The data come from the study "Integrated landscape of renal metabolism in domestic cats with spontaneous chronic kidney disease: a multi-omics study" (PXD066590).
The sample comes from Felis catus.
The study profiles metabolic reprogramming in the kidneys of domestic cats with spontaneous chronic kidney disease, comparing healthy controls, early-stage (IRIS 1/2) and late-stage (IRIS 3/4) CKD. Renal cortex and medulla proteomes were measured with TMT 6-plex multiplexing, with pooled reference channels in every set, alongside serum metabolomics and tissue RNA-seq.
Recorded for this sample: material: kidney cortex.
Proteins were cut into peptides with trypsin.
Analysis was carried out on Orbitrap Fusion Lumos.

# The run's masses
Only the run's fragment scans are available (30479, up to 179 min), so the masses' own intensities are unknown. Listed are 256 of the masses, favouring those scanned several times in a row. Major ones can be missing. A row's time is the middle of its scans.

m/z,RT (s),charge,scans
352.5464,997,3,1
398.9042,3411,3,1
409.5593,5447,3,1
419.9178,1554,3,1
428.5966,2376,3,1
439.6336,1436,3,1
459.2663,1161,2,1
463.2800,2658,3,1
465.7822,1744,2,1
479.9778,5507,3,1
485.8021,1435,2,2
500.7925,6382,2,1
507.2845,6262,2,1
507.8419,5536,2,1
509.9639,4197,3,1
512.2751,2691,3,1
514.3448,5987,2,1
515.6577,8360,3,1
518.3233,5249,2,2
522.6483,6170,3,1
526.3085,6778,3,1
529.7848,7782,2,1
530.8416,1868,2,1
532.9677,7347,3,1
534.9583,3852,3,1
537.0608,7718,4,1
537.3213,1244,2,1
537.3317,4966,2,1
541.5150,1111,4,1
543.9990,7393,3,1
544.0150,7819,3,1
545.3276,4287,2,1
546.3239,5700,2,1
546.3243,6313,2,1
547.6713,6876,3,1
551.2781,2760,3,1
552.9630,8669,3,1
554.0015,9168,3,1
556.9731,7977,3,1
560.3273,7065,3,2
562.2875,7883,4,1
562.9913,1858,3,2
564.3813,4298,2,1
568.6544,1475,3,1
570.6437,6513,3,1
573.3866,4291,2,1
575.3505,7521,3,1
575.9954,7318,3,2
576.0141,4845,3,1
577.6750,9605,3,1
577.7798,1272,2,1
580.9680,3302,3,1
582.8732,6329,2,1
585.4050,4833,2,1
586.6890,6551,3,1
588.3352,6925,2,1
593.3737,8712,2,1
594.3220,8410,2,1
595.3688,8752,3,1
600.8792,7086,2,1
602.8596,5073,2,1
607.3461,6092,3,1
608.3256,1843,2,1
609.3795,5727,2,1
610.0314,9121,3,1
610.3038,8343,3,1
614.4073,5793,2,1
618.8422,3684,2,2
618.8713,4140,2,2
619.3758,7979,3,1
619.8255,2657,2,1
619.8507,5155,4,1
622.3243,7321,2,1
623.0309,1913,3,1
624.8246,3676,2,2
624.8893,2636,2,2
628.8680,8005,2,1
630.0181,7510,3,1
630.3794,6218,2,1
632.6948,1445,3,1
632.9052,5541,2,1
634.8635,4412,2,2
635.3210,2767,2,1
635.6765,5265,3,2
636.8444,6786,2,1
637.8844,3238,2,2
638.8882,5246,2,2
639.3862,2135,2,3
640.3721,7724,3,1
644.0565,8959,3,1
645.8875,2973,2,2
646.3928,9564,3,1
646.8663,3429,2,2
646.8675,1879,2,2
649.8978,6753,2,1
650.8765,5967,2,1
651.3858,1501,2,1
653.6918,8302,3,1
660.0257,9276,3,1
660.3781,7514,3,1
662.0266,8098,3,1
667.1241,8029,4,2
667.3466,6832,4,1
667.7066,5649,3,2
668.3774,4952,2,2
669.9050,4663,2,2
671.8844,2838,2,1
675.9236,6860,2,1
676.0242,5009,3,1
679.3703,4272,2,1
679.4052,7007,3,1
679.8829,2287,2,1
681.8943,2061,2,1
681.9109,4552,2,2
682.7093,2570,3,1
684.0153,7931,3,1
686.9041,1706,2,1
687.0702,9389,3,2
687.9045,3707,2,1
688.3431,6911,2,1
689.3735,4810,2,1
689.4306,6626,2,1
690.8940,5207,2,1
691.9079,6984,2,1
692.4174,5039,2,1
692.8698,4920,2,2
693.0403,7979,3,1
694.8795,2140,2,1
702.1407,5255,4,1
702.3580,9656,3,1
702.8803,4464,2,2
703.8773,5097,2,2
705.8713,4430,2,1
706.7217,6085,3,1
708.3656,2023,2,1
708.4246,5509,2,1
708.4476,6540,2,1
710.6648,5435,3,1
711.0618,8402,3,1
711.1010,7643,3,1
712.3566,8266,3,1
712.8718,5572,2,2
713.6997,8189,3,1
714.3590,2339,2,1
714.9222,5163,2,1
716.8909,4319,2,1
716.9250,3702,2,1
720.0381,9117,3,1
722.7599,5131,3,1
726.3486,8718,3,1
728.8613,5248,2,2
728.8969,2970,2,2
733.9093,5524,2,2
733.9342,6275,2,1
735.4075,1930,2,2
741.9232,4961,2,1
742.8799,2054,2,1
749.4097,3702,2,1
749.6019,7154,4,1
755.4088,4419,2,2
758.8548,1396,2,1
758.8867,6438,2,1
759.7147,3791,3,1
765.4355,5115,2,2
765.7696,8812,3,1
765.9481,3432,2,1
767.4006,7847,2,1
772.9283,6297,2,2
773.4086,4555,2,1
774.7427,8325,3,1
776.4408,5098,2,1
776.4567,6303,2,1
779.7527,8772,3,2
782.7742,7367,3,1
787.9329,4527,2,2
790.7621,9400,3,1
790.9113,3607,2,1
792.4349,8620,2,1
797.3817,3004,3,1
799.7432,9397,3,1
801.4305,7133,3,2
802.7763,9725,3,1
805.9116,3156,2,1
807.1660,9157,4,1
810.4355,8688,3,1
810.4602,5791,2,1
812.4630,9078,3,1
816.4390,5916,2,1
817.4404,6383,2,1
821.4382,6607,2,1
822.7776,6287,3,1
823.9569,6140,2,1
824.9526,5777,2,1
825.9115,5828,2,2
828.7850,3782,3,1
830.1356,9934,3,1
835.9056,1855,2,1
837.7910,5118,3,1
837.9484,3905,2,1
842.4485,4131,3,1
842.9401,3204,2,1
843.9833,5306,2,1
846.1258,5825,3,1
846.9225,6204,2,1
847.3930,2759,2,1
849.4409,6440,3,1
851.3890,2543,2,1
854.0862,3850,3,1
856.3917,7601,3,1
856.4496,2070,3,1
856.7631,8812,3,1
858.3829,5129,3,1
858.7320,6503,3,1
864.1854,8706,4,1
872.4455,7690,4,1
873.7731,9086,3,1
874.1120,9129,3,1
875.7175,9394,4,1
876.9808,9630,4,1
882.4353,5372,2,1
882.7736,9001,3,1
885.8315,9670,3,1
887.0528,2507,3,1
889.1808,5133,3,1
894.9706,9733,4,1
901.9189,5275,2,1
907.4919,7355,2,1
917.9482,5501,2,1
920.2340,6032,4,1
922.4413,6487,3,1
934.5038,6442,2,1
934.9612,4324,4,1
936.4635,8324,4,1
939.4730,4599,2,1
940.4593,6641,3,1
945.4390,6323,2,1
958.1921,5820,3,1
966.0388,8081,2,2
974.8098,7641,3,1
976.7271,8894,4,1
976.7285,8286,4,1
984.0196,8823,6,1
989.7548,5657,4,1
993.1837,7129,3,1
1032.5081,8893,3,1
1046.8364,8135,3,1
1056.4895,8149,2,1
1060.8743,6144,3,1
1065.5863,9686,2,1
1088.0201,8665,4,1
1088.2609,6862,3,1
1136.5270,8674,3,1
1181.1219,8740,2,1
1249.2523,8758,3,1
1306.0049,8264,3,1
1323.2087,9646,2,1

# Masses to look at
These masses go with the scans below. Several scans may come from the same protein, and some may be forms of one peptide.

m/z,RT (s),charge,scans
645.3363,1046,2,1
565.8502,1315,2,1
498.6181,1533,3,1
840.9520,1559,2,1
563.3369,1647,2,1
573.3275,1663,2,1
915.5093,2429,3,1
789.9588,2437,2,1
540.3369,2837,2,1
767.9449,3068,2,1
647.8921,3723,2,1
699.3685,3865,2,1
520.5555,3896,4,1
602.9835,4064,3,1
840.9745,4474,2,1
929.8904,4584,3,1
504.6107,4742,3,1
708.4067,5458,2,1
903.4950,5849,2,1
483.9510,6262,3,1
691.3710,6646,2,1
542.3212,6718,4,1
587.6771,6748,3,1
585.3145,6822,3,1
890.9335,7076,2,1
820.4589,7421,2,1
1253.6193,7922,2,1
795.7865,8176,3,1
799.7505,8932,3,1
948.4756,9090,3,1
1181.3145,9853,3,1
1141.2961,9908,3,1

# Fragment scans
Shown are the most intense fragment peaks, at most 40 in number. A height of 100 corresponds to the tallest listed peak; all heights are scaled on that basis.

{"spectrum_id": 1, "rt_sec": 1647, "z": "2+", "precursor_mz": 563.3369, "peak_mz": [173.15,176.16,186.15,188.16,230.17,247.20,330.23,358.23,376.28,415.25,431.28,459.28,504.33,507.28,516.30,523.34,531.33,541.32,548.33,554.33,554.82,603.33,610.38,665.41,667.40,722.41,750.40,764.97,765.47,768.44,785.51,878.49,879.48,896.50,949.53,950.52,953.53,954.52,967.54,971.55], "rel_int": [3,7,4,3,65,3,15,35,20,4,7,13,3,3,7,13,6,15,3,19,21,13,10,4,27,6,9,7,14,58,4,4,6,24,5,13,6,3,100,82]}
Peak assignments: [(376.28, "y1"), (523.34, "y2"), (610.38, "y3"), (667.40, "y4"), (768.44, "y5"), (358.23, "b2"), (459.28, "b3"), (516.30, "b4"), (603.33, "b5"), (750.40, "b6"), (330.23, "a2"), (431.28, "a3"), (722.41, "a6"), (554.33, "p-H2O++"), (554.82, "p-NH3++"), (230.17, "tag ion")]
Proposed sequence: [TMT6plex]-GATGSFK[TMT6plex]
Estimated probability: 99%
Not ruled out: none

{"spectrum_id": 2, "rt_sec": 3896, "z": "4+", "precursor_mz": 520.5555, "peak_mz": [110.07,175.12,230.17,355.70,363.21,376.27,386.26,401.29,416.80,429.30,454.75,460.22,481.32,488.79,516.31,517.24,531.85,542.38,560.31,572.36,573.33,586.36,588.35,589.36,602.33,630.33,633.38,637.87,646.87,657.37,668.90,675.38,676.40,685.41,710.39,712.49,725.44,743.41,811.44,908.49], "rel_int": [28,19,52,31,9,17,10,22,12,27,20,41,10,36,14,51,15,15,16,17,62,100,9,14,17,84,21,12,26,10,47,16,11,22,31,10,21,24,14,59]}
Peak assignments: [(175.12, "y1"), (401.29, "y3"), (573.33, "y5"), (710.39, "y6"), (355.70, "y6++"), (811.44, "y7"), (908.49, "y8"), (454.75, "y8++"), (633.38, "y9++"), (668.90, "y10++"), (725.44, "y11++"), (460.22, "b2"), (517.24, "b3"), (630.33, "b4"), (743.41, "b5"), (586.36, "b7++"), (685.41, "b9++"), (560.31, "b12+++"), (676.40, "b9-H2O++"), (602.33, "a4"), (429.30, "internal AK[TMT6plex]"), (542.38, "internal LAK[TMT6plex]"), (110.07, "imm(H)"), (230.17, "tag ion")]
Proposed sequence: [TMT6plex]-DN[Deamidated]GLLAK[TMT6plex]PTHGDIIR
Estimated probability: 98%
Not ruled out: none

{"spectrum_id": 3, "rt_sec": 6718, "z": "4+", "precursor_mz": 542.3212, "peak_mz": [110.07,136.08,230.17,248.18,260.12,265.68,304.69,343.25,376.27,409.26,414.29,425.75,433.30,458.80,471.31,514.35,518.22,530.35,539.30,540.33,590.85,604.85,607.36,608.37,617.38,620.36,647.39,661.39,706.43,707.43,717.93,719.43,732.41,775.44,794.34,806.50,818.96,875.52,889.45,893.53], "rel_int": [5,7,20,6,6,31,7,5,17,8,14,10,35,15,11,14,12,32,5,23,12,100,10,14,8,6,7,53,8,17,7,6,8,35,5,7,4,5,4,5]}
Peak assignments: -
Proposed sequence: not identified

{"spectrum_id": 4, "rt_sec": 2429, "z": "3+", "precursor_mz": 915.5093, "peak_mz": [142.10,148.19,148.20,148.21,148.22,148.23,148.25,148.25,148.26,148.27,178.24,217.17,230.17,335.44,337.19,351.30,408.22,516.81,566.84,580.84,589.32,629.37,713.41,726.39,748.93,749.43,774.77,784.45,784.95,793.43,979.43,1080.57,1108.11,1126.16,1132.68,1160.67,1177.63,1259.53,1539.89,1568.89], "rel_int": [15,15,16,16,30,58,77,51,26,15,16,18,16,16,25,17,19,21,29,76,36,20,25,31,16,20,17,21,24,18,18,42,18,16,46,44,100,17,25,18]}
Peak assignments: [(726.39, "y8"), (1080.57, "y12"), (1177.63, "y13"), (589.32, "y13++"), (516.81, "b9++"), (1160.67, "b10"), (580.84, "b10++"), (629.37, "b11++"), (713.41, "b13++"), (748.93, "b14++"), (784.45, "b15++"), (1132.68, "a10"), (337.19, "internal PAPA"), (408.22, "internal PAPAA"), (230.17, "tag ion"), (749.43, "b14++ iso1"), (784.95, "b15++ iso1")]
Proposed sequence: [TMT6plex]-AAPRPAPAAQPPAAAPPSAVGSPAAAPR
Estimated probability: 90%
Not ruled out: none

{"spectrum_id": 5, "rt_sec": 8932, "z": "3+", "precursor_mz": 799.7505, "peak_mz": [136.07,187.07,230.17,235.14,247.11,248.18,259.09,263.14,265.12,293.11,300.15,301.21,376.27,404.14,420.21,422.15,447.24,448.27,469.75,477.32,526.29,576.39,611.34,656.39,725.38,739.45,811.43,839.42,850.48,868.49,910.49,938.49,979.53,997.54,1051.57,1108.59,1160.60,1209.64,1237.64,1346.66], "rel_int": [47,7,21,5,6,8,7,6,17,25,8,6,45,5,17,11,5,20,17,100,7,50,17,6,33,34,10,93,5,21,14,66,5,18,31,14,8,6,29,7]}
Peak assignments: [(376.27, "y1"), (477.32, "y2"), (576.39, "y3"), (739.45, "y4"), (868.49, "y5"), (997.54, "y6"), (1160.60, "y7"), (1346.66, "y9"), (301.21, "b1"), (448.27, "b2"), (611.34, "b3"), (725.38, "b4"), (839.42, "b5"), (938.49, "b6"), (1051.57, "b7"), (1108.59, "b8"), (1237.64, "b9"), (850.48, "y5-H2O"), (979.53, "y6-H2O"), (811.43, "a5"), (910.49, "a6"), (1209.64, "a9"), (187.07, "internal GE"), (235.14, "internal YV-CO"), (259.09, "internal EE"), (263.14, "internal YV"), (265.12, "internal EY-CO"), (293.11, "internal EY"), (300.15, "internal LGE"), (404.14, "internal EYE-H2O"), (422.15, "internal EYE"), (136.07, "imm(Y)"), (230.17, "tag ion")]
Proposed sequence: [TMT6plex]-AFYNNVLGEYEEYVTK[TMT6plex]
Estimated probability: 99%
Not ruled out: none

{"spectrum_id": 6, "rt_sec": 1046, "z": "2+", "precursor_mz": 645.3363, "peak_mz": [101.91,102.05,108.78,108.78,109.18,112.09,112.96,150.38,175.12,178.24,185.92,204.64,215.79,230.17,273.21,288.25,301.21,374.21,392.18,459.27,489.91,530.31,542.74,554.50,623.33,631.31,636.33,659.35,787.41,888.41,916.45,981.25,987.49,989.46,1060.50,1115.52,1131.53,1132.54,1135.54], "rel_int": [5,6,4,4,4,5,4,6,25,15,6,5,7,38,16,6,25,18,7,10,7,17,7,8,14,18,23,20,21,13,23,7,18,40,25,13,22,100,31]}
Peak assignments: [(175.12, "y1"), (374.21, "y3"), (631.31, "y5"), (888.41, "y8"), (989.46, "y9"), (301.21, "b1"), (459.27, "b3"), (530.31, "b4"), (659.35, "b5"), (787.41, "b6"), (916.45, "b7"), (987.49, "b8"), (273.21, "a1"), (636.33, "p-H2O++"), (102.05, "imm(E)"), (112.09, "imm(R-NH3)"), (230.17, "tag ion")]
Proposed sequence: [TMT6plex]-ATGAEQEAQR
Estimated probability: 99%
Not ruled out: none

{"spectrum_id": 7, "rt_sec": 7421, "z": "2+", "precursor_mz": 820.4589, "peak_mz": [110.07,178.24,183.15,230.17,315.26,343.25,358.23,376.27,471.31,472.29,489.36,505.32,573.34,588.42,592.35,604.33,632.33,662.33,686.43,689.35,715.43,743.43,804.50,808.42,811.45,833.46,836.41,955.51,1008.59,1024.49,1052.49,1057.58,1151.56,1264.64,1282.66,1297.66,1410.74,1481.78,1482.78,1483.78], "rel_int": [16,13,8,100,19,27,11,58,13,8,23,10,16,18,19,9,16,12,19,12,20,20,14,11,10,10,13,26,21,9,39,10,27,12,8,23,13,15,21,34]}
Peak assignments: [(376.27, "y1"), (489.36, "y2"), (588.42, "y3"), (804.50, "y5"), (1008.59, "y7"), (1297.66, "y9"), (343.25, "b1"), (632.33, "b3"), (689.35, "b4"), (836.41, "b5"), (1052.49, "b7"), (1151.56, "b8"), (1264.64, "b9"), (315.26, "a1"), (604.33, "a3"), (808.42, "a5"), (811.45, "p-H2O++"), (230.17, "tag ion")]
Proposed sequence: [TMT6plex]-LC[Carbamidomethyl]EGFSEVLK[TMT6plex]
Estimated probability: 99%
Not ruled out: none

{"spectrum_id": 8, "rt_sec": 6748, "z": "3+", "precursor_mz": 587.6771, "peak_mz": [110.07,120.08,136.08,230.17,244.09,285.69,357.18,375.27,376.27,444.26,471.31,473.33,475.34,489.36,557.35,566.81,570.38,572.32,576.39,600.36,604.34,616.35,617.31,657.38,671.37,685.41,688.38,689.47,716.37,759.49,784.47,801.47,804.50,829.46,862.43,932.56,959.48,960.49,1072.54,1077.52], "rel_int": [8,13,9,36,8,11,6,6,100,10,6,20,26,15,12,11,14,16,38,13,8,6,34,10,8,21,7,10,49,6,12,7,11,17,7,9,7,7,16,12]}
Peak assignments: [(376.27, "y1"), (489.36, "y2"), (576.39, "y3"), (689.47, "y4"), (804.50, "y5"), (932.56, "y6"), (617.31, "b4"), (716.37, "b5"), (829.46, "b6"), (1072.54, "b8"), (688.38, "a5"), (801.47, "a6"), (244.09, "internal QD"), (357.18, "internal IQD"), (230.17, "tag ion")]
Proposed sequence: [TMT6plex]-SDGQVIQDISLK[TMT6plex]
Estimated probability: 99%
Not ruled out: none

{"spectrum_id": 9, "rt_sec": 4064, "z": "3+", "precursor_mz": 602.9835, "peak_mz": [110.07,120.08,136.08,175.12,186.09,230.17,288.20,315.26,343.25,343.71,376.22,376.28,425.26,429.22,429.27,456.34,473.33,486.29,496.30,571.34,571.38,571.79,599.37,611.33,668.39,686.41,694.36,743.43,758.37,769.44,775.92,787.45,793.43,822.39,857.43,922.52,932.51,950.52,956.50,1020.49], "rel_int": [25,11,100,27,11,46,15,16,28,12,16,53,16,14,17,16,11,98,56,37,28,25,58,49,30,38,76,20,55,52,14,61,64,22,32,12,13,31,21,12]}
Peak assignments: [(175.12, "y1"), (288.20, "y2"), (425.26, "y3"), (496.30, "y4"), (611.33, "y5"), (758.37, "y6"), (857.43, "y7"), (429.22, "y7++"), (1020.49, "y8"), (429.27, "b2"), (486.29, "b3"), (599.37, "b4"), (686.41, "b5"), (787.45, "b6"), (950.52, "b7"), (694.36, "y6-CH4SO"), (793.43, "y7-CH4SO"), (956.50, "y8-CH4SO"), (668.39, "b5-H2O"), (769.44, "b6-H2O"), (932.51, "b7-H2O"), (922.52, "a7"), (186.09, "internal QG"), (110.07, "imm(H)"), (136.08, "imm(Y)"), (230.17, "tag ion")]
Proposed sequence: [TMT6plex]-AQGLSTYVM[Oxidation]DAHIR
Estimated probability: 99%
Not ruled out: none

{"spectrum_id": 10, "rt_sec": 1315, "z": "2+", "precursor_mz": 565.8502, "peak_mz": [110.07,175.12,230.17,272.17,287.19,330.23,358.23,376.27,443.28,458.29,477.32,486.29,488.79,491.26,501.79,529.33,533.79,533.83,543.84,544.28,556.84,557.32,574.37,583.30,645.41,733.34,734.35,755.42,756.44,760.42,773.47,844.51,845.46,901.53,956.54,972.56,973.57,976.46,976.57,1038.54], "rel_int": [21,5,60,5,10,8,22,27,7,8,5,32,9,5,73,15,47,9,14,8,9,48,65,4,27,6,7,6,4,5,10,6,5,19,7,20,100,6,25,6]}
Peak assignments: [(376.27, "y1"), (477.32, "y2"), (574.37, "y3"), (645.41, "y4"), (773.47, "y5"), (844.51, "y6"), (287.19, "b1"), (358.23, "b2"), (486.29, "b3"), (557.32, "b4"), (755.42, "b6"), (756.44, "y5-NH3"), (330.23, "a2"), (458.29, "a3"), (529.33, "a4"), (556.84, "p-H2O++"), (230.17, "tag ion")]
Proposed sequence: [TMT6plex]-GAQAPTK[TMT6plex]
Estimated probability: 99%
Not ruled out: none

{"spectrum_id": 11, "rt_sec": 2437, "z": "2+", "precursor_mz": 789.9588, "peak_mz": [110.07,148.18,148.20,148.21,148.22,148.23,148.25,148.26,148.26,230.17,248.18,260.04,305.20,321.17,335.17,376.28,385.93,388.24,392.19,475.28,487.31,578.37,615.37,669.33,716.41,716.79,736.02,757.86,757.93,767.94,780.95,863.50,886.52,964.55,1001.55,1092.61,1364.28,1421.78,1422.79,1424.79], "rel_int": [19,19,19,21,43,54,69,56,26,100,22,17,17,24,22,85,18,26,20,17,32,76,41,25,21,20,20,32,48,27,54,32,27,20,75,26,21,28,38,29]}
Peak assignments: [(376.28, "y1"), (578.37, "y3"), (863.50, "y6"), (964.55, "y7"), (1092.61, "y8"), (388.24, "b2"), (487.31, "b3"), (615.37, "b4"), (716.41, "b5"), (886.52, "b7"), (1001.55, "b8"), (780.95, "p-H2O++"), (230.17, "tag ion")]
Proposed sequence: [TMT6plex]-GTVQTGLDTTK[TMT6plex]
Estimated probability: 99%
Not ruled out: none

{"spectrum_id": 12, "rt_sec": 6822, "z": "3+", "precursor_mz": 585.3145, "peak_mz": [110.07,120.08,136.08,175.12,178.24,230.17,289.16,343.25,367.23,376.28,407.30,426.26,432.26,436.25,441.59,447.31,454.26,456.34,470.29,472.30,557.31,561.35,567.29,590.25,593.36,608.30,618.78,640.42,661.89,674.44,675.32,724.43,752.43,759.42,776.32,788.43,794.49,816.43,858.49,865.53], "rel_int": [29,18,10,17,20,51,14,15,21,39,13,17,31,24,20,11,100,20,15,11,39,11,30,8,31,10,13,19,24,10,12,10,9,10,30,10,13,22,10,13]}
Peak assignments: [(175.12, "y1"), (289.16, "y2"), (590.25, "y5"), (776.32, "y7"), (343.25, "b1"), (456.34, "b2"), (640.42, "b4"), (794.49, "b6"), (865.53, "b7"), (230.17, "tag ion")]
Proposed sequence: [TMT6plex]-LLPSPGALGEADDNR
Estimated probability: 99%
Not ruled out: none

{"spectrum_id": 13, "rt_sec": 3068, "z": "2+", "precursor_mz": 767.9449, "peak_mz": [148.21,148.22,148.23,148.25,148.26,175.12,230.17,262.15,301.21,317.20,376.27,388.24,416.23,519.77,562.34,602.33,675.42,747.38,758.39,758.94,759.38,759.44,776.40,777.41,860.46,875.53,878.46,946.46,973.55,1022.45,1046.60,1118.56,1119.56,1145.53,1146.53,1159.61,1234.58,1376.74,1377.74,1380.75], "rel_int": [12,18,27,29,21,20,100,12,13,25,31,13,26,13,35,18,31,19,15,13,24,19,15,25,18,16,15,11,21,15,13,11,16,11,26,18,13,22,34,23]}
Peak assignments: [(376.27, "y1"), (562.34, "y3"), (675.42, "y4"), (875.53, "y6"), (1046.60, "y8"), (317.20, "b1"), (388.24, "b2"), (747.38, "b6"), (860.46, "b7"), (973.55, "b8"), (1159.61, "b10"), (758.94, "p-H2O++"), (230.17, "tag ion"), (759.44, "p-H2O++ iso1")]
Proposed sequence: [TMT6plex]-SATGNSILGEK[TMT6plex]
Estimated probability: 99%
Not ruled out: none

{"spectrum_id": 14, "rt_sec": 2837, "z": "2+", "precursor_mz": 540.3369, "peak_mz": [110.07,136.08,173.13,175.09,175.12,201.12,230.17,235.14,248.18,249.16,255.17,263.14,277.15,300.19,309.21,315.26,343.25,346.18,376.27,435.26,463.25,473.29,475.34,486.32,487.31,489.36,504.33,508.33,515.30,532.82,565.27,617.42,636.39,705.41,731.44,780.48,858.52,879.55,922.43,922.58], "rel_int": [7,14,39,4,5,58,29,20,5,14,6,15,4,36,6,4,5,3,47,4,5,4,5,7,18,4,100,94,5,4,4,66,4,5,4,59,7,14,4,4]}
Peak assignments: [(376.27, "y1"), (504.33, "y2"), (617.42, "y3"), (780.48, "y4"), (879.55, "y5"), (201.12, "b2"), (300.19, "b3"), (463.25, "b4"), (486.32, "y2-H2O"), (487.31, "y2-NH3"), (173.13, "a2"), (435.26, "a4"), (235.14, "internal VY-CO"), (249.16, "internal YI-CO"), (263.14, "internal VY"), (277.15, "internal YI"), (136.08, "imm(Y)"), (230.17, "tag ion")]
Proposed sequence: SIVYIQK[TMT6plex]
Estimated probability: 99%
Not ruled out: none

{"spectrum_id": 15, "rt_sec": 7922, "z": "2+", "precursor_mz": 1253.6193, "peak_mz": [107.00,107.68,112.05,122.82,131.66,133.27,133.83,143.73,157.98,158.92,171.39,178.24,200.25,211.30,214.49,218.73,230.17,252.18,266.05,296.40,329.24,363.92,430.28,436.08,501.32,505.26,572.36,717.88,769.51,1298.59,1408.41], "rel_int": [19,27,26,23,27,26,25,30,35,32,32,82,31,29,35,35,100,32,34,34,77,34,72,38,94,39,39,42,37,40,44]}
Peak assignments: [(505.26, "y4"), (329.24, "b1"), (430.28, "b2"), (501.32, "b3"), (572.36, "b4"), (230.17, "tag ion")]
Proposed sequence: [TMT6plex]-VTAAC[Carbamidomethyl]TYEGDNTVLYLQMAR at M+1
Estimated probability: 90%
Not ruled out: none

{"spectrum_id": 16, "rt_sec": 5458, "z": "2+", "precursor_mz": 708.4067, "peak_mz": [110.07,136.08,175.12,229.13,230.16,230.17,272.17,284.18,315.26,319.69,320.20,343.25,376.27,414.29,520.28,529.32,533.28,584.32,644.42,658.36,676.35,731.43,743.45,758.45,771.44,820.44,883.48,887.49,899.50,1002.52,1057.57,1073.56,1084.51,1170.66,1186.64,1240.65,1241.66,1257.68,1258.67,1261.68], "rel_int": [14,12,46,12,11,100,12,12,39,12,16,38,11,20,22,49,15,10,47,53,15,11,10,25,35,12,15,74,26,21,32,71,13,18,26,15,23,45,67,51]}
Peak assignments: [(175.12, "y1"), (758.45, "y7"), (887.49, "y8"), (1002.52, "y9"), (1073.56, "y10"), (343.25, "b1"), (414.29, "b2"), (529.32, "b3"), (658.36, "b4"), (771.44, "b5"), (899.50, "b6"), (1057.57, "b8"), (1170.66, "b9"), (229.13, "y2-NH3"), (315.26, "a1"), (743.45, "a5"), (230.17, "tag ion")]
Proposed sequence: [TMT6plex]-IADEIQTGLAR
Estimated probability: 99%
Not ruled out: none

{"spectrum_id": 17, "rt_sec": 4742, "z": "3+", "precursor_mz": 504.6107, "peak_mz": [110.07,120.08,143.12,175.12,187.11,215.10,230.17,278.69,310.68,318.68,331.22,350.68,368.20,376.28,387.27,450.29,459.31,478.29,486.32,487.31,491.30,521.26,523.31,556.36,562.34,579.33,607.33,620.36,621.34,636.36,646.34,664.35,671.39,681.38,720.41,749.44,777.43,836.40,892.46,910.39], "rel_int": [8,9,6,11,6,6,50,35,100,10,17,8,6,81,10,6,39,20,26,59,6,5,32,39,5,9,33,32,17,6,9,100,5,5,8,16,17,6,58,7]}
Peak assignments: [(376.28, "y1"), (523.31, "y2"), (620.36, "y3"), (310.68, "y3++"), (368.20, "y4++"), (331.22, "b1"), (478.29, "b2"), (607.33, "b3"), (664.35, "b4"), (777.43, "b5"), (892.46, "b6"), (459.31, "y2-CH4SO"), (556.36, "y3-CH4SO"), (278.69, "y3-CH4SO++"), (671.39, "y4-CH4SO"), (646.34, "b4-H2O"), (450.29, "a2"), (579.33, "a3"), (636.36, "a4"), (749.44, "a5"), (120.08, "imm(F)"), (230.17, "tag ion")]
Proposed sequence: [TMT6plex]-TFEGIDPM[Oxidation]K[TMT6plex]
Estimated probability: 99%
Not ruled out: none

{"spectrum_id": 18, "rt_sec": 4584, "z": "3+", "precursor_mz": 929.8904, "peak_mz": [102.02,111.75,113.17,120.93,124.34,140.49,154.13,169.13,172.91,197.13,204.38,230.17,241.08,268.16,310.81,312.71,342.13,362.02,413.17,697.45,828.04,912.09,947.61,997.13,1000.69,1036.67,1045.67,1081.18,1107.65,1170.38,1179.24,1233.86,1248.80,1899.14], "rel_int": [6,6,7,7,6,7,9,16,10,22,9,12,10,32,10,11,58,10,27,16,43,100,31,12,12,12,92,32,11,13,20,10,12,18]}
Peak assignments: [(1000.69, "y5"), (828.04, "y9++"), (912.09, "y11++"), (947.61, "y12++"), (997.13, "y13++"), (1045.67, "y14++"), (1081.18, "y15++"), (1179.24, "y17++"), (1036.67, "y14-H2O++"), (241.08, "b2-H2O"), (342.13, "b3-H2O"), (413.17, "b4-H2O"), (169.13, "internal PV-CO"), (197.13, "internal PV"), (268.16, "internal APV"), (230.17, "tag ion")]
Proposed sequence: [Acetyl]-SETAPVAPVAPAPAEK[TMT6plex]APVK[TMT6plex]K[TMT6plex]
Estimated probability: 90%
Not ruled out: none

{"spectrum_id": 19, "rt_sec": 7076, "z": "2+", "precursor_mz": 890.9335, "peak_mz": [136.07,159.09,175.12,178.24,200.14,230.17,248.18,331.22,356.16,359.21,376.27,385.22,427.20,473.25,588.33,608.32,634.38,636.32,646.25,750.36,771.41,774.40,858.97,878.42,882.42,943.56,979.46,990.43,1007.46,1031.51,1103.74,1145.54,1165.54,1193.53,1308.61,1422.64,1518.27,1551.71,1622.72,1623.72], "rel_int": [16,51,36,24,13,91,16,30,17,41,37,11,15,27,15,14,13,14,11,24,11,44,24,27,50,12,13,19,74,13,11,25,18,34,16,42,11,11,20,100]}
Peak assignments: [(175.12, "y1"), (588.33, "y4"), (774.40, "y5"), (1031.51, "y7"), (1145.54, "y8"), (1308.61, "y9"), (1422.64, "y10"), (359.21, "b1"), (473.25, "b2"), (636.32, "b3"), (750.36, "b4"), (878.42, "b5"), (1007.46, "b6"), (1193.53, "b7"), (385.22, "y3-NH3"), (990.43, "b6-NH3"), (331.22, "a1"), (608.32, "a3"), (979.46, "a6"), (1165.54, "a7"), (882.42, "p-NH3++"), (136.07, "imm(Y)"), (159.09, "imm(W)"), (230.17, "tag ion")]
Proposed sequence: [TMT6plex]-ENYNQEWWNLR
Estimated probability: 99%
Not ruled out: none

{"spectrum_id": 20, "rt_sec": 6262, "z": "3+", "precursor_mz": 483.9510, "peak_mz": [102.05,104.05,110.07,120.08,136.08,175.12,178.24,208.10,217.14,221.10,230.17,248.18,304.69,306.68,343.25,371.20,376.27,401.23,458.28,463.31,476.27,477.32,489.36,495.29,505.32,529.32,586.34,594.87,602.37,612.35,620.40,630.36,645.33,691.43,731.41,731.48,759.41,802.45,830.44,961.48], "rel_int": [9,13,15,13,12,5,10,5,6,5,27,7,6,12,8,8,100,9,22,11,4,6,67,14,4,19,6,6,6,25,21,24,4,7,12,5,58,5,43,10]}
Peak assignments: [(376.27, "y1"), (489.36, "y2"), (620.40, "y3"), (691.43, "y4"), (343.25, "b1"), (458.28, "b2"), (529.32, "b3"), (630.36, "b4"), (759.41, "b5"), (830.44, "b6"), (961.48, "b7"), (612.35, "b4-H2O"), (602.37, "a4"), (731.41, "a5"), (802.45, "a6"), (102.05, "imm(E)"), (104.05, "imm(M)"), (230.17, "tag ion")]
Proposed sequence: [TMT6plex]-IDATEAMIK[TMT6plex]
Estimated probability: 99%
Not ruled out: none

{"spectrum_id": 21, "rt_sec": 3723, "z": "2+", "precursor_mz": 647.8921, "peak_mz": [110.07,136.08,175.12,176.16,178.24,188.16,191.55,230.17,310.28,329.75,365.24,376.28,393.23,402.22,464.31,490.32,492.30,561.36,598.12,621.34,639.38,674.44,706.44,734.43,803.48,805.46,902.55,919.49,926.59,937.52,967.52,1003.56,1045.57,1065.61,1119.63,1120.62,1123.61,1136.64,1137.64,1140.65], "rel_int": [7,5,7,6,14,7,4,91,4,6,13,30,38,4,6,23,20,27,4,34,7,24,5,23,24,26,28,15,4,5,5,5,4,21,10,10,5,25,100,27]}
Peak assignments: [(376.28, "y1"), (490.32, "y2"), (561.36, "y3"), (674.44, "y4"), (803.48, "y5"), (902.55, "y6"), (393.23, "b1"), (492.30, "b2"), (621.34, "b3"), (734.43, "b4"), (805.46, "b5"), (365.24, "a1"), (464.31, "a2"), (706.44, "a4"), (639.38, "p-NH3++"), (136.08, "imm(Y)"), (230.17, "tag ion")]
Proposed sequence: [TMT6plex]-YVELANK[TMT6plex]
Estimated probability: 99%
Not ruled out: none

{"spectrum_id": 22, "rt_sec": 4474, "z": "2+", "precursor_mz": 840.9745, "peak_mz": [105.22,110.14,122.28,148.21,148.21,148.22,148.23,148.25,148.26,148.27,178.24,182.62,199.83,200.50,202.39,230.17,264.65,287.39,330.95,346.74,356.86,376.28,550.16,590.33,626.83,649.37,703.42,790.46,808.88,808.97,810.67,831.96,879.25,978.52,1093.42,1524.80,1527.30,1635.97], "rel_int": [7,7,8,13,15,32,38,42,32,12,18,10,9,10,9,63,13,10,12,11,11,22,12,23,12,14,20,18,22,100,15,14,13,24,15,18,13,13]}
Peak assignments: [(376.28, "y1"), (649.37, "y4"), (978.52, "y7"), (590.33, "b4"), (703.42, "b5"), (790.46, "b6"), (831.96, "p-H2O++"), (230.17, "tag ion")]
Proposed sequence: [TMT6plex]-SSSVLSLEGSEK[TMT6plex]
Estimated probability: 90%
Not ruled out: none

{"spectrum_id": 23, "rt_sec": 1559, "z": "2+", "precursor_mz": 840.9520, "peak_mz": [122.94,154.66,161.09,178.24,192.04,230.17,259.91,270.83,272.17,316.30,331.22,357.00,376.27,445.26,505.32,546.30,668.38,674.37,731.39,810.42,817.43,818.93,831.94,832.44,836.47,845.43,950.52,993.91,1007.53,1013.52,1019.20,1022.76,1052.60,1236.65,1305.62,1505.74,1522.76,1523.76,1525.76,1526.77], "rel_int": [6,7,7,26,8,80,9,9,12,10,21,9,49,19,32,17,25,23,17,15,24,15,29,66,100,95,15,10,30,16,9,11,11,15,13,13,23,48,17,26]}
Peak assignments: [(376.27, "y1"), (505.32, "y2"), (668.38, "y3"), (836.47, "y5"), (950.52, "y6"), (1007.53, "y7"), (1236.65, "y9"), (331.22, "b1"), (445.26, "b2"), (546.30, "b3"), (674.37, "b4"), (731.39, "b5"), (845.43, "b6"), (1013.52, "b8"), (1305.62, "b10"), (817.43, "a6"), (831.94, "p-H2O++"), (832.44, "p-NH3++"), (230.17, "tag ion")]
Proposed sequence: [TMT6plex]-TNTQGNPAYEK[TMT6plex]
Estimated probability: 99%
Not ruled out: none

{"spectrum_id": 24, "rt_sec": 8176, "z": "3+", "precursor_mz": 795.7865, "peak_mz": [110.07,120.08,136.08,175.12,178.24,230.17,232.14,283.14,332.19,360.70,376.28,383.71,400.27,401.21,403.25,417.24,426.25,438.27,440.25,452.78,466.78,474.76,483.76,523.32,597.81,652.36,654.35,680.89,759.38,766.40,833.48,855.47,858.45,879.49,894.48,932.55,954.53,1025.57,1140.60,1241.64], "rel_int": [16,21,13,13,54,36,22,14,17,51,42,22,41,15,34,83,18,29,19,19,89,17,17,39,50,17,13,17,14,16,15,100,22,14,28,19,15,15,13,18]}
Peak assignments: [(175.12, "y1"), (232.14, "y2"), (855.47, "y9"), (954.53, "y10"), (1025.57, "y11"), (1140.60, "y12"), (1241.64, "y13"), (438.27, "b2"), (332.19, "b4++"), (360.70, "b5++"), (833.48, "b6"), (417.24, "b6++"), (932.55, "b7"), (466.78, "b7++"), (523.32, "b8++"), (680.89, "b11++"), (283.14, "internal PQG"), (110.07, "imm(H)"), (230.17, "tag ion")]
Proposed sequence: [TMT6plex]-AHPQGLVLVTDAVPALGLGN[Deamidated]GR
Estimated probability: 90%
Not ruled out: none

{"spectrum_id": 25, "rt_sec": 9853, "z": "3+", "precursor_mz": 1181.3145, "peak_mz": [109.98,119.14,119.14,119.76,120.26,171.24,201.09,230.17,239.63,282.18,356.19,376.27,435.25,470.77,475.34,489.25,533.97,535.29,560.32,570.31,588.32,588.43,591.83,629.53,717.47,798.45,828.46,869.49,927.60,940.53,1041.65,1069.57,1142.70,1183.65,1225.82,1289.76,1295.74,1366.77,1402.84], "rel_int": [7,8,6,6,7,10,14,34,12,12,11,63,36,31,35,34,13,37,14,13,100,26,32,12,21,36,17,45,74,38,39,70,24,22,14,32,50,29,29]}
Peak assignments: [(376.27, "y1"), (475.34, "y2"), (588.43, "y3"), (717.47, "y4"), (927.60, "y6"), (1041.65, "y7"), (1142.70, "y8"), (1289.76, "y9"), (1402.84, "y10"), (489.25, "b3"), (588.32, "b4"), (798.45, "b6"), (869.49, "b7"), (940.53, "b8"), (1069.57, "b9"), (1295.74, "b11"), (1366.77, "b12"), (570.31, "b4-H2O"), (560.32, "a4"), (201.09, "internal AE"), (282.18, "internal PLA"), (230.17, "tag ion")]
Proposed sequence: [TMT6plex]-DGSVPLAAEILAGGC[Carbamidomethyl]AGGSQVIFTNPLEIVK[TMT6plex]
Estimated probability: 99%
Not ruled out: none

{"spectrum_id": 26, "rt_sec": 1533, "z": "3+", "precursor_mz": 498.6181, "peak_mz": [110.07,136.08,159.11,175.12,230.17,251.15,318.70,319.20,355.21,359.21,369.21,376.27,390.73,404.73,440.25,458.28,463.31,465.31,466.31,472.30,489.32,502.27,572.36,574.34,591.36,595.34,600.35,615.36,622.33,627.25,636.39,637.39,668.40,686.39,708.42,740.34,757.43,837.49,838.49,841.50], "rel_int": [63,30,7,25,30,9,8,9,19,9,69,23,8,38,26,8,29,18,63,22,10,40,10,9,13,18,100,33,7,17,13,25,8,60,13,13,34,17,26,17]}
Peak assignments: [(175.12, "y1"), (502.27, "y6"), (615.36, "y7"), (686.39, "y8"), (757.43, "y9"), (359.21, "b1"), (472.30, "b2"), (600.35, "b3"), (369.21, "b4++"), (404.73, "b5++"), (440.25, "b6++"), (572.36, "a3"), (110.07, "imm(H)"), (230.17, "tag ion")]
Proposed sequence: [TMT6plex]-ELQHAALGGAAAR
Estimated probability: 99%
Not ruled out: none

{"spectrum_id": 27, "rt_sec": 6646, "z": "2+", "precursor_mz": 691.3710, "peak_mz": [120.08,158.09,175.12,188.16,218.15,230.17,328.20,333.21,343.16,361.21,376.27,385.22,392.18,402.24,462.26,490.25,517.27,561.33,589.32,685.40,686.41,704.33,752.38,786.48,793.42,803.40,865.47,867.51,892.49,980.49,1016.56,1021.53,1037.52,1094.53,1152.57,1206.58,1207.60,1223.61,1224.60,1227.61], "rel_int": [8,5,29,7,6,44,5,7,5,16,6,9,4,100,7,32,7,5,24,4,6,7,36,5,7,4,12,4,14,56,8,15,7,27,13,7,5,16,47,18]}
Peak assignments: [(175.12, "y1"), (402.24, "y4"), (517.27, "y5"), (793.42, "y7"), (892.49, "y8"), (1021.53, "y9"), (361.21, "b1"), (490.25, "b2"), (589.32, "b3"), (752.38, "b4"), (865.47, "b5"), (980.49, "b6"), (1037.52, "b7"), (1094.53, "b8"), (158.09, "y1-NH3"), (328.20, "y3-NH3"), (385.22, "y4-NH3"), (333.21, "a1"), (462.26, "a2"), (561.33, "a3"), (343.16, "internal LDGG"), (230.17, "tag ion")]
Proposed sequence: [TMT6plex]-MEVYLDGGIR
Estimated probability: 99%
Not ruled out: none

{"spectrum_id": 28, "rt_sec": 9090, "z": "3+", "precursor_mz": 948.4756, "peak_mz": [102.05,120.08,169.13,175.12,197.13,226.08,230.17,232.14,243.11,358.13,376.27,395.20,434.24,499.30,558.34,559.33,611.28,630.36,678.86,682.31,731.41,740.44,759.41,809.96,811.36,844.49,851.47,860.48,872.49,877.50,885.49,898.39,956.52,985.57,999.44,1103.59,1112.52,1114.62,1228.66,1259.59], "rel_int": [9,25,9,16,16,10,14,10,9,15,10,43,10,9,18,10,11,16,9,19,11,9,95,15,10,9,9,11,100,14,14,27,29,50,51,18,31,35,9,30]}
Peak assignments: [(175.12, "y1"), (232.14, "y2"), (395.20, "y3"), (611.28, "y5"), (682.31, "y6"), (811.36, "y7"), (898.39, "y8"), (999.44, "y9"), (1112.52, "y10"), (1259.59, "y11"), (559.33, "b3"), (630.36, "b4"), (759.41, "b5"), (872.49, "b6"), (985.57, "b7"), (1114.62, "b8"), (1228.66, "b9"), (731.41, "a5"), (844.49, "a6"), (243.11, "internal NQ"), (358.13, "internal NQD"), (102.05, "imm(E)"), (120.08, "imm(F)"), (230.17, "tag ion")]
Proposed sequence: [TMT6plex]-LSEAEILENQDLFLTSEATDYGR
Estimated probability: 99%
Not ruled out: none

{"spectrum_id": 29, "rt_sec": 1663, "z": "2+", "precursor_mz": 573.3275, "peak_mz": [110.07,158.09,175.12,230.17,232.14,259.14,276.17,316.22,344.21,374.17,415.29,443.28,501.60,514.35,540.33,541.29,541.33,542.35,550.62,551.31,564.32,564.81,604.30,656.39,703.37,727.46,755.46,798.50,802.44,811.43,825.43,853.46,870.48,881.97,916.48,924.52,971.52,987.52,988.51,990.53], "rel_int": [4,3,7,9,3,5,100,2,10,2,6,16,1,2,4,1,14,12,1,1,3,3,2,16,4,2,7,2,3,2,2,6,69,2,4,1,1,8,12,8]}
Peak assignments: [(175.12, "y1"), (276.17, "y2"), (604.30, "y5"), (703.37, "y6"), (802.44, "y7"), (344.21, "b1"), (443.28, "b2"), (542.35, "b3"), (656.39, "b4"), (755.46, "b5"), (870.48, "b6"), (158.09, "y1-NH3"), (259.14, "y2-NH3"), (374.17, "y3-NH3"), (853.46, "b6-NH3"), (316.22, "a1"), (415.29, "a2"), (514.35, "a3"), (727.46, "a5"), (564.32, "p-H2O++"), (564.81, "p-NH3++"), (230.17, "tag ion")]
Proposed sequence: [TMT6plex]-NVVNVDTR
Estimated probability: 99%
Not ruled out: none

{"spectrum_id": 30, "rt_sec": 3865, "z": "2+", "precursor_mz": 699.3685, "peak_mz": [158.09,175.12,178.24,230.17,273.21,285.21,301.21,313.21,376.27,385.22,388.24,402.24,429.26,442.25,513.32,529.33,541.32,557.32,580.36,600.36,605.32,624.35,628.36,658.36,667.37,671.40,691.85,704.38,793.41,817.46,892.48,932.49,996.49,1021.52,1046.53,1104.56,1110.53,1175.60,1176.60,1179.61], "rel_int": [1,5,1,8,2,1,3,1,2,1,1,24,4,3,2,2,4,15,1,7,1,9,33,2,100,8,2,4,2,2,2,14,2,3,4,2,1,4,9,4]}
Relative to scan 27, this peptide measures about 16.00 Da heavier. Shared peaks include that scan's y1, y4, y7, y8 and y9. Shifted by that mass: that scan's b3 to 605.32, b6 to 996.49, b8 to 1110.53.
Peak assignments: [(175.12, "y1"), (402.24, "y4"), (793.41, "y7"), (892.48, "y8"), (1021.52, "y9"), (605.32, "b3"), (996.49, "b6"), (1110.53, "b8"), (158.09, "y1-NH3"), (385.22, "y4-NH3"), (442.25, "b2-CH4SO"), (541.32, "b3-CH4SO"), (704.38, "b4-CH4SO"), (817.46, "b5-CH4SO"), (932.49, "b6-CH4SO"), (1046.53, "b8-CH4SO"), (667.37, "p-CH4SO++"), (230.17, "tag ion")]
Proposed sequence: [TMT6plex]-M[Oxidation]EVYLDGGIR
Estimated probability: 90%
Not ruled out: none

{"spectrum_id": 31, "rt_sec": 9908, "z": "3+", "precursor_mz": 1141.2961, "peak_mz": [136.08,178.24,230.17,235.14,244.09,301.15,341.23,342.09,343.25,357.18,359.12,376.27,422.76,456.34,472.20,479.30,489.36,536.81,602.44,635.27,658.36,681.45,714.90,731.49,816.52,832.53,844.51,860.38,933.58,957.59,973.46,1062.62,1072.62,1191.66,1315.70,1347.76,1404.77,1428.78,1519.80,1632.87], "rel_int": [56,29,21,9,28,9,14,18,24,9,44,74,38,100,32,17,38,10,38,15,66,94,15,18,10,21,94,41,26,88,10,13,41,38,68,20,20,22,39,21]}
Peak assignments: [(376.27, "y1"), (489.36, "y2"), (602.44, "y3"), (731.49, "y4"), (832.53, "y5"), (933.58, "y6"), (1062.62, "y7"), (1191.66, "y8"), (1347.76, "y10"), (1404.77, "y11"), (1519.80, "y12"), (1632.87, "y13"), (343.25, "b1"), (456.34, "b2"), (681.45, "b4"), (844.51, "b5"), (957.59, "b6"), (1072.62, "b7"), (1315.70, "b9"), (1428.78, "b10"), (816.52, "a5"), (244.09, "internal DQ"), (357.18, "internal LDQ"), (359.12, "internal DQD"), (472.20, "internal LDQD"), (136.08, "imm(Y)"), (230.17, "tag ion")]
Proposed sequence: [TMT6plex]-LLPQYLDQDLYVVIN[Deamidated]GGVEETTELLK[TMT6plex]
Estimated probability: 90%
Not ruled out: none

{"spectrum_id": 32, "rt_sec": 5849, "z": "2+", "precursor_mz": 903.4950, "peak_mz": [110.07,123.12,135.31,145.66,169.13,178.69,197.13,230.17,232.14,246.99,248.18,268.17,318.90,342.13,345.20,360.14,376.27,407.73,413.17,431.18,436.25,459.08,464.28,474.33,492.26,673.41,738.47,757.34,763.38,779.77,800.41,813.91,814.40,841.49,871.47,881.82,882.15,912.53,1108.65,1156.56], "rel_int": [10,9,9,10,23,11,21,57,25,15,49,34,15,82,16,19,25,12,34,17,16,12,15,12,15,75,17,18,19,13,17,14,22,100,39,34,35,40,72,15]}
Peak assignments: [(376.27, "y1"), (673.41, "y4"), (841.49, "y6"), (912.53, "y7"), (1108.65, "y9"), (360.14, "b3"), (431.18, "b4"), (342.13, "b3-H2O"), (413.17, "b4-H2O"), (169.13, "internal PV-CO"), (197.13, "internal PV"), (268.17, "internal APV"), (436.25, "internal PVAPA"), (464.28, "internal PVAPV"), (230.17, "tag ion")]
Proposed sequence: [Acetyl]-SETAPVAPVAPAPAEK[TMT6plex]
Estimated probability: 90%
Not ruled out: none

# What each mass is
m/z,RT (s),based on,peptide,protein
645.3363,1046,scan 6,[TMT6plex]-ATGAEQEAQR,AIG1-type G domain-containing protein (A0ABI8AAE0)
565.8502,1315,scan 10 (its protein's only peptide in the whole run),[TMT6plex]-GAQAPTK[TMT6plex],RPL29 (rests on one peptide)
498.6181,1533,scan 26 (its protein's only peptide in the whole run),[TMT6plex]-ELQHAALGGAAAR,SCAMP3 (rests on one peptide)
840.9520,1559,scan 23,[TMT6plex]-TNTQGNPAYEK[TMT6plex],ACOX2
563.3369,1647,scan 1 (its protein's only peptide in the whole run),[TMT6plex]-GATGSFK[TMT6plex],H1-8 (rests on one peptide)
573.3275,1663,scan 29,[TMT6plex]-NVVNVDTR,HAO2
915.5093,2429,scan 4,[TMT6plex]-AAPRPAPAAQPPAAAPPSAVGSPAAAPR,CHCHD2
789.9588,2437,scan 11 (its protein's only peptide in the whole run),[TMT6plex]-GTVQTGLDTTK[TMT6plex],PLIN4 (rests on one peptide)
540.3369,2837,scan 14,SIVYIQK[TMT6plex],AFMID
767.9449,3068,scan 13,[TMT6plex]-SATGNSILGEK[TMT6plex],AIG1-type G domain-containing protein (A0ABI8AAE0)
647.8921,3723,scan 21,[TMT6plex]-YVELANK[TMT6plex],ACE
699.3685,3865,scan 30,[TMT6plex]-M[Oxidation]EVYLDGGIR,HAO2
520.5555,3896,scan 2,[TMT6plex]-DN[Deamidated]GLLAK[TMT6plex]PTHGDIIR,OAT
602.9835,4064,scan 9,[TMT6plex]-AQGLSTYVM[Oxidation]DAHIR,GLYAT
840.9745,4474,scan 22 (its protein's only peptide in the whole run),[TMT6plex]-SSSVLSLEGSEK[TMT6plex],PLEKHG3 (rests on one peptide)
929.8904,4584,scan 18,[Acetyl]-SETAPVAPVAPAPAEK[TMT6plex]APVK[TMT6plex]K[TMT6plex],a variant or close relative of H1-4
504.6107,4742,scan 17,[TMT6plex]-TFEGIDPM[Oxidation]K[TMT6plex],GDI2
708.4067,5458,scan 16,[TMT6plex]-IADEIQTGLAR,OAT
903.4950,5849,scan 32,[Acetyl]-SETAPVAPVAPAPAEK[TMT6plex],a variant or close relative of H1-4
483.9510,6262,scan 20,[TMT6plex]-IDATEAMIK[TMT6plex],ACE
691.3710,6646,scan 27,[TMT6plex]-MEVYLDGGIR,HAO2
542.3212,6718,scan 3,unassigned,-
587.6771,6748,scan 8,[TMT6plex]-SDGQVIQDISLK[TMT6plex],DENND10
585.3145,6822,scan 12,[TMT6plex]-LLPSPGALGEADDNR,FGL2
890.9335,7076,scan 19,[TMT6plex]-ENYNQEWWNLR,ACE
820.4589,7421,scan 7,[TMT6plex]-LC[Carbamidomethyl]EGFSEVLK[TMT6plex],CHCHD2
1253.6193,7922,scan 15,[TMT6plex]-VTAAC[Carbamidomethyl]TYEGDNTVLYLQMAR at M+1,ACOX2
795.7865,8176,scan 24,[TMT6plex]-AHPQGLVLVTDAVPALGLGN[Deamidated]GR,GTPBP3
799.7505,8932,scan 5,[TMT6plex]-AFYNNVLGEYEEYVTK[TMT6plex],OAT
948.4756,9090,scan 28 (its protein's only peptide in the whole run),[TMT6plex]-LSEAEILENQDLFLTSEATDYGR,RCN2 (rests on one peptide)
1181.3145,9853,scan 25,[TMT6plex]-DGSVPLAAEILAGGC[Carbamidomethyl]AGGSQVIFTNPLEIVK[TMT6plex],SLC25A13
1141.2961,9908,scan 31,[TMT6plex]-LLPQYLDQDLYVVIN[Deamidated]GGVEETTELLK[TMT6plex],ALDH3A2

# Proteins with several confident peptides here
- Scans 2, 5 and 16: 3 peptides of Ornithine aminotransferase (OAT, A0ABI7WPF8). These scans cover residues 114-129, 261-271 and 399-413 of its 439 residues.
- Scans 4 and 7: 2 peptides of CHCH domain-containing protein (CHCHD2, A0ABI7XXQ6). These scans cover residues 24-51 and 135-144 of its 153 residues.
- Scans 6 and 13: 2 peptides of AIG1-type G domain-containing protein (A0ABI8AAE0). These scans cover residues 164-174 and 313-322 of its 447 residues.
- Scans 15 and 23: 2 peptides of Acyl-coenzyme A oxidase (ACOX2, A0ABI7YSE2). These scans cover residues 430-449 and 658-668 of its 681 residues.
- Scans 18 and 32: 2 peptides of H15 domain-containing protein (H1-4, A0ABI7XXE7) or of its close relatives.
- Scans 19, 20 and 21: 3 peptides of Angiotensin-converting enzyme (ACE, A0ABI7Z7Y4). These scans cover residues 815-821, 914-922 and 1094-1104 of its 1316 residues.
- Scans 27, 29 and 30: 2 peptides of FMN hydroxy acid dehydrogenase domain-containing protein (HAO2, A0ABI8A0E3). These scans cover residues 54-61 and 274-283 of its 377 residues.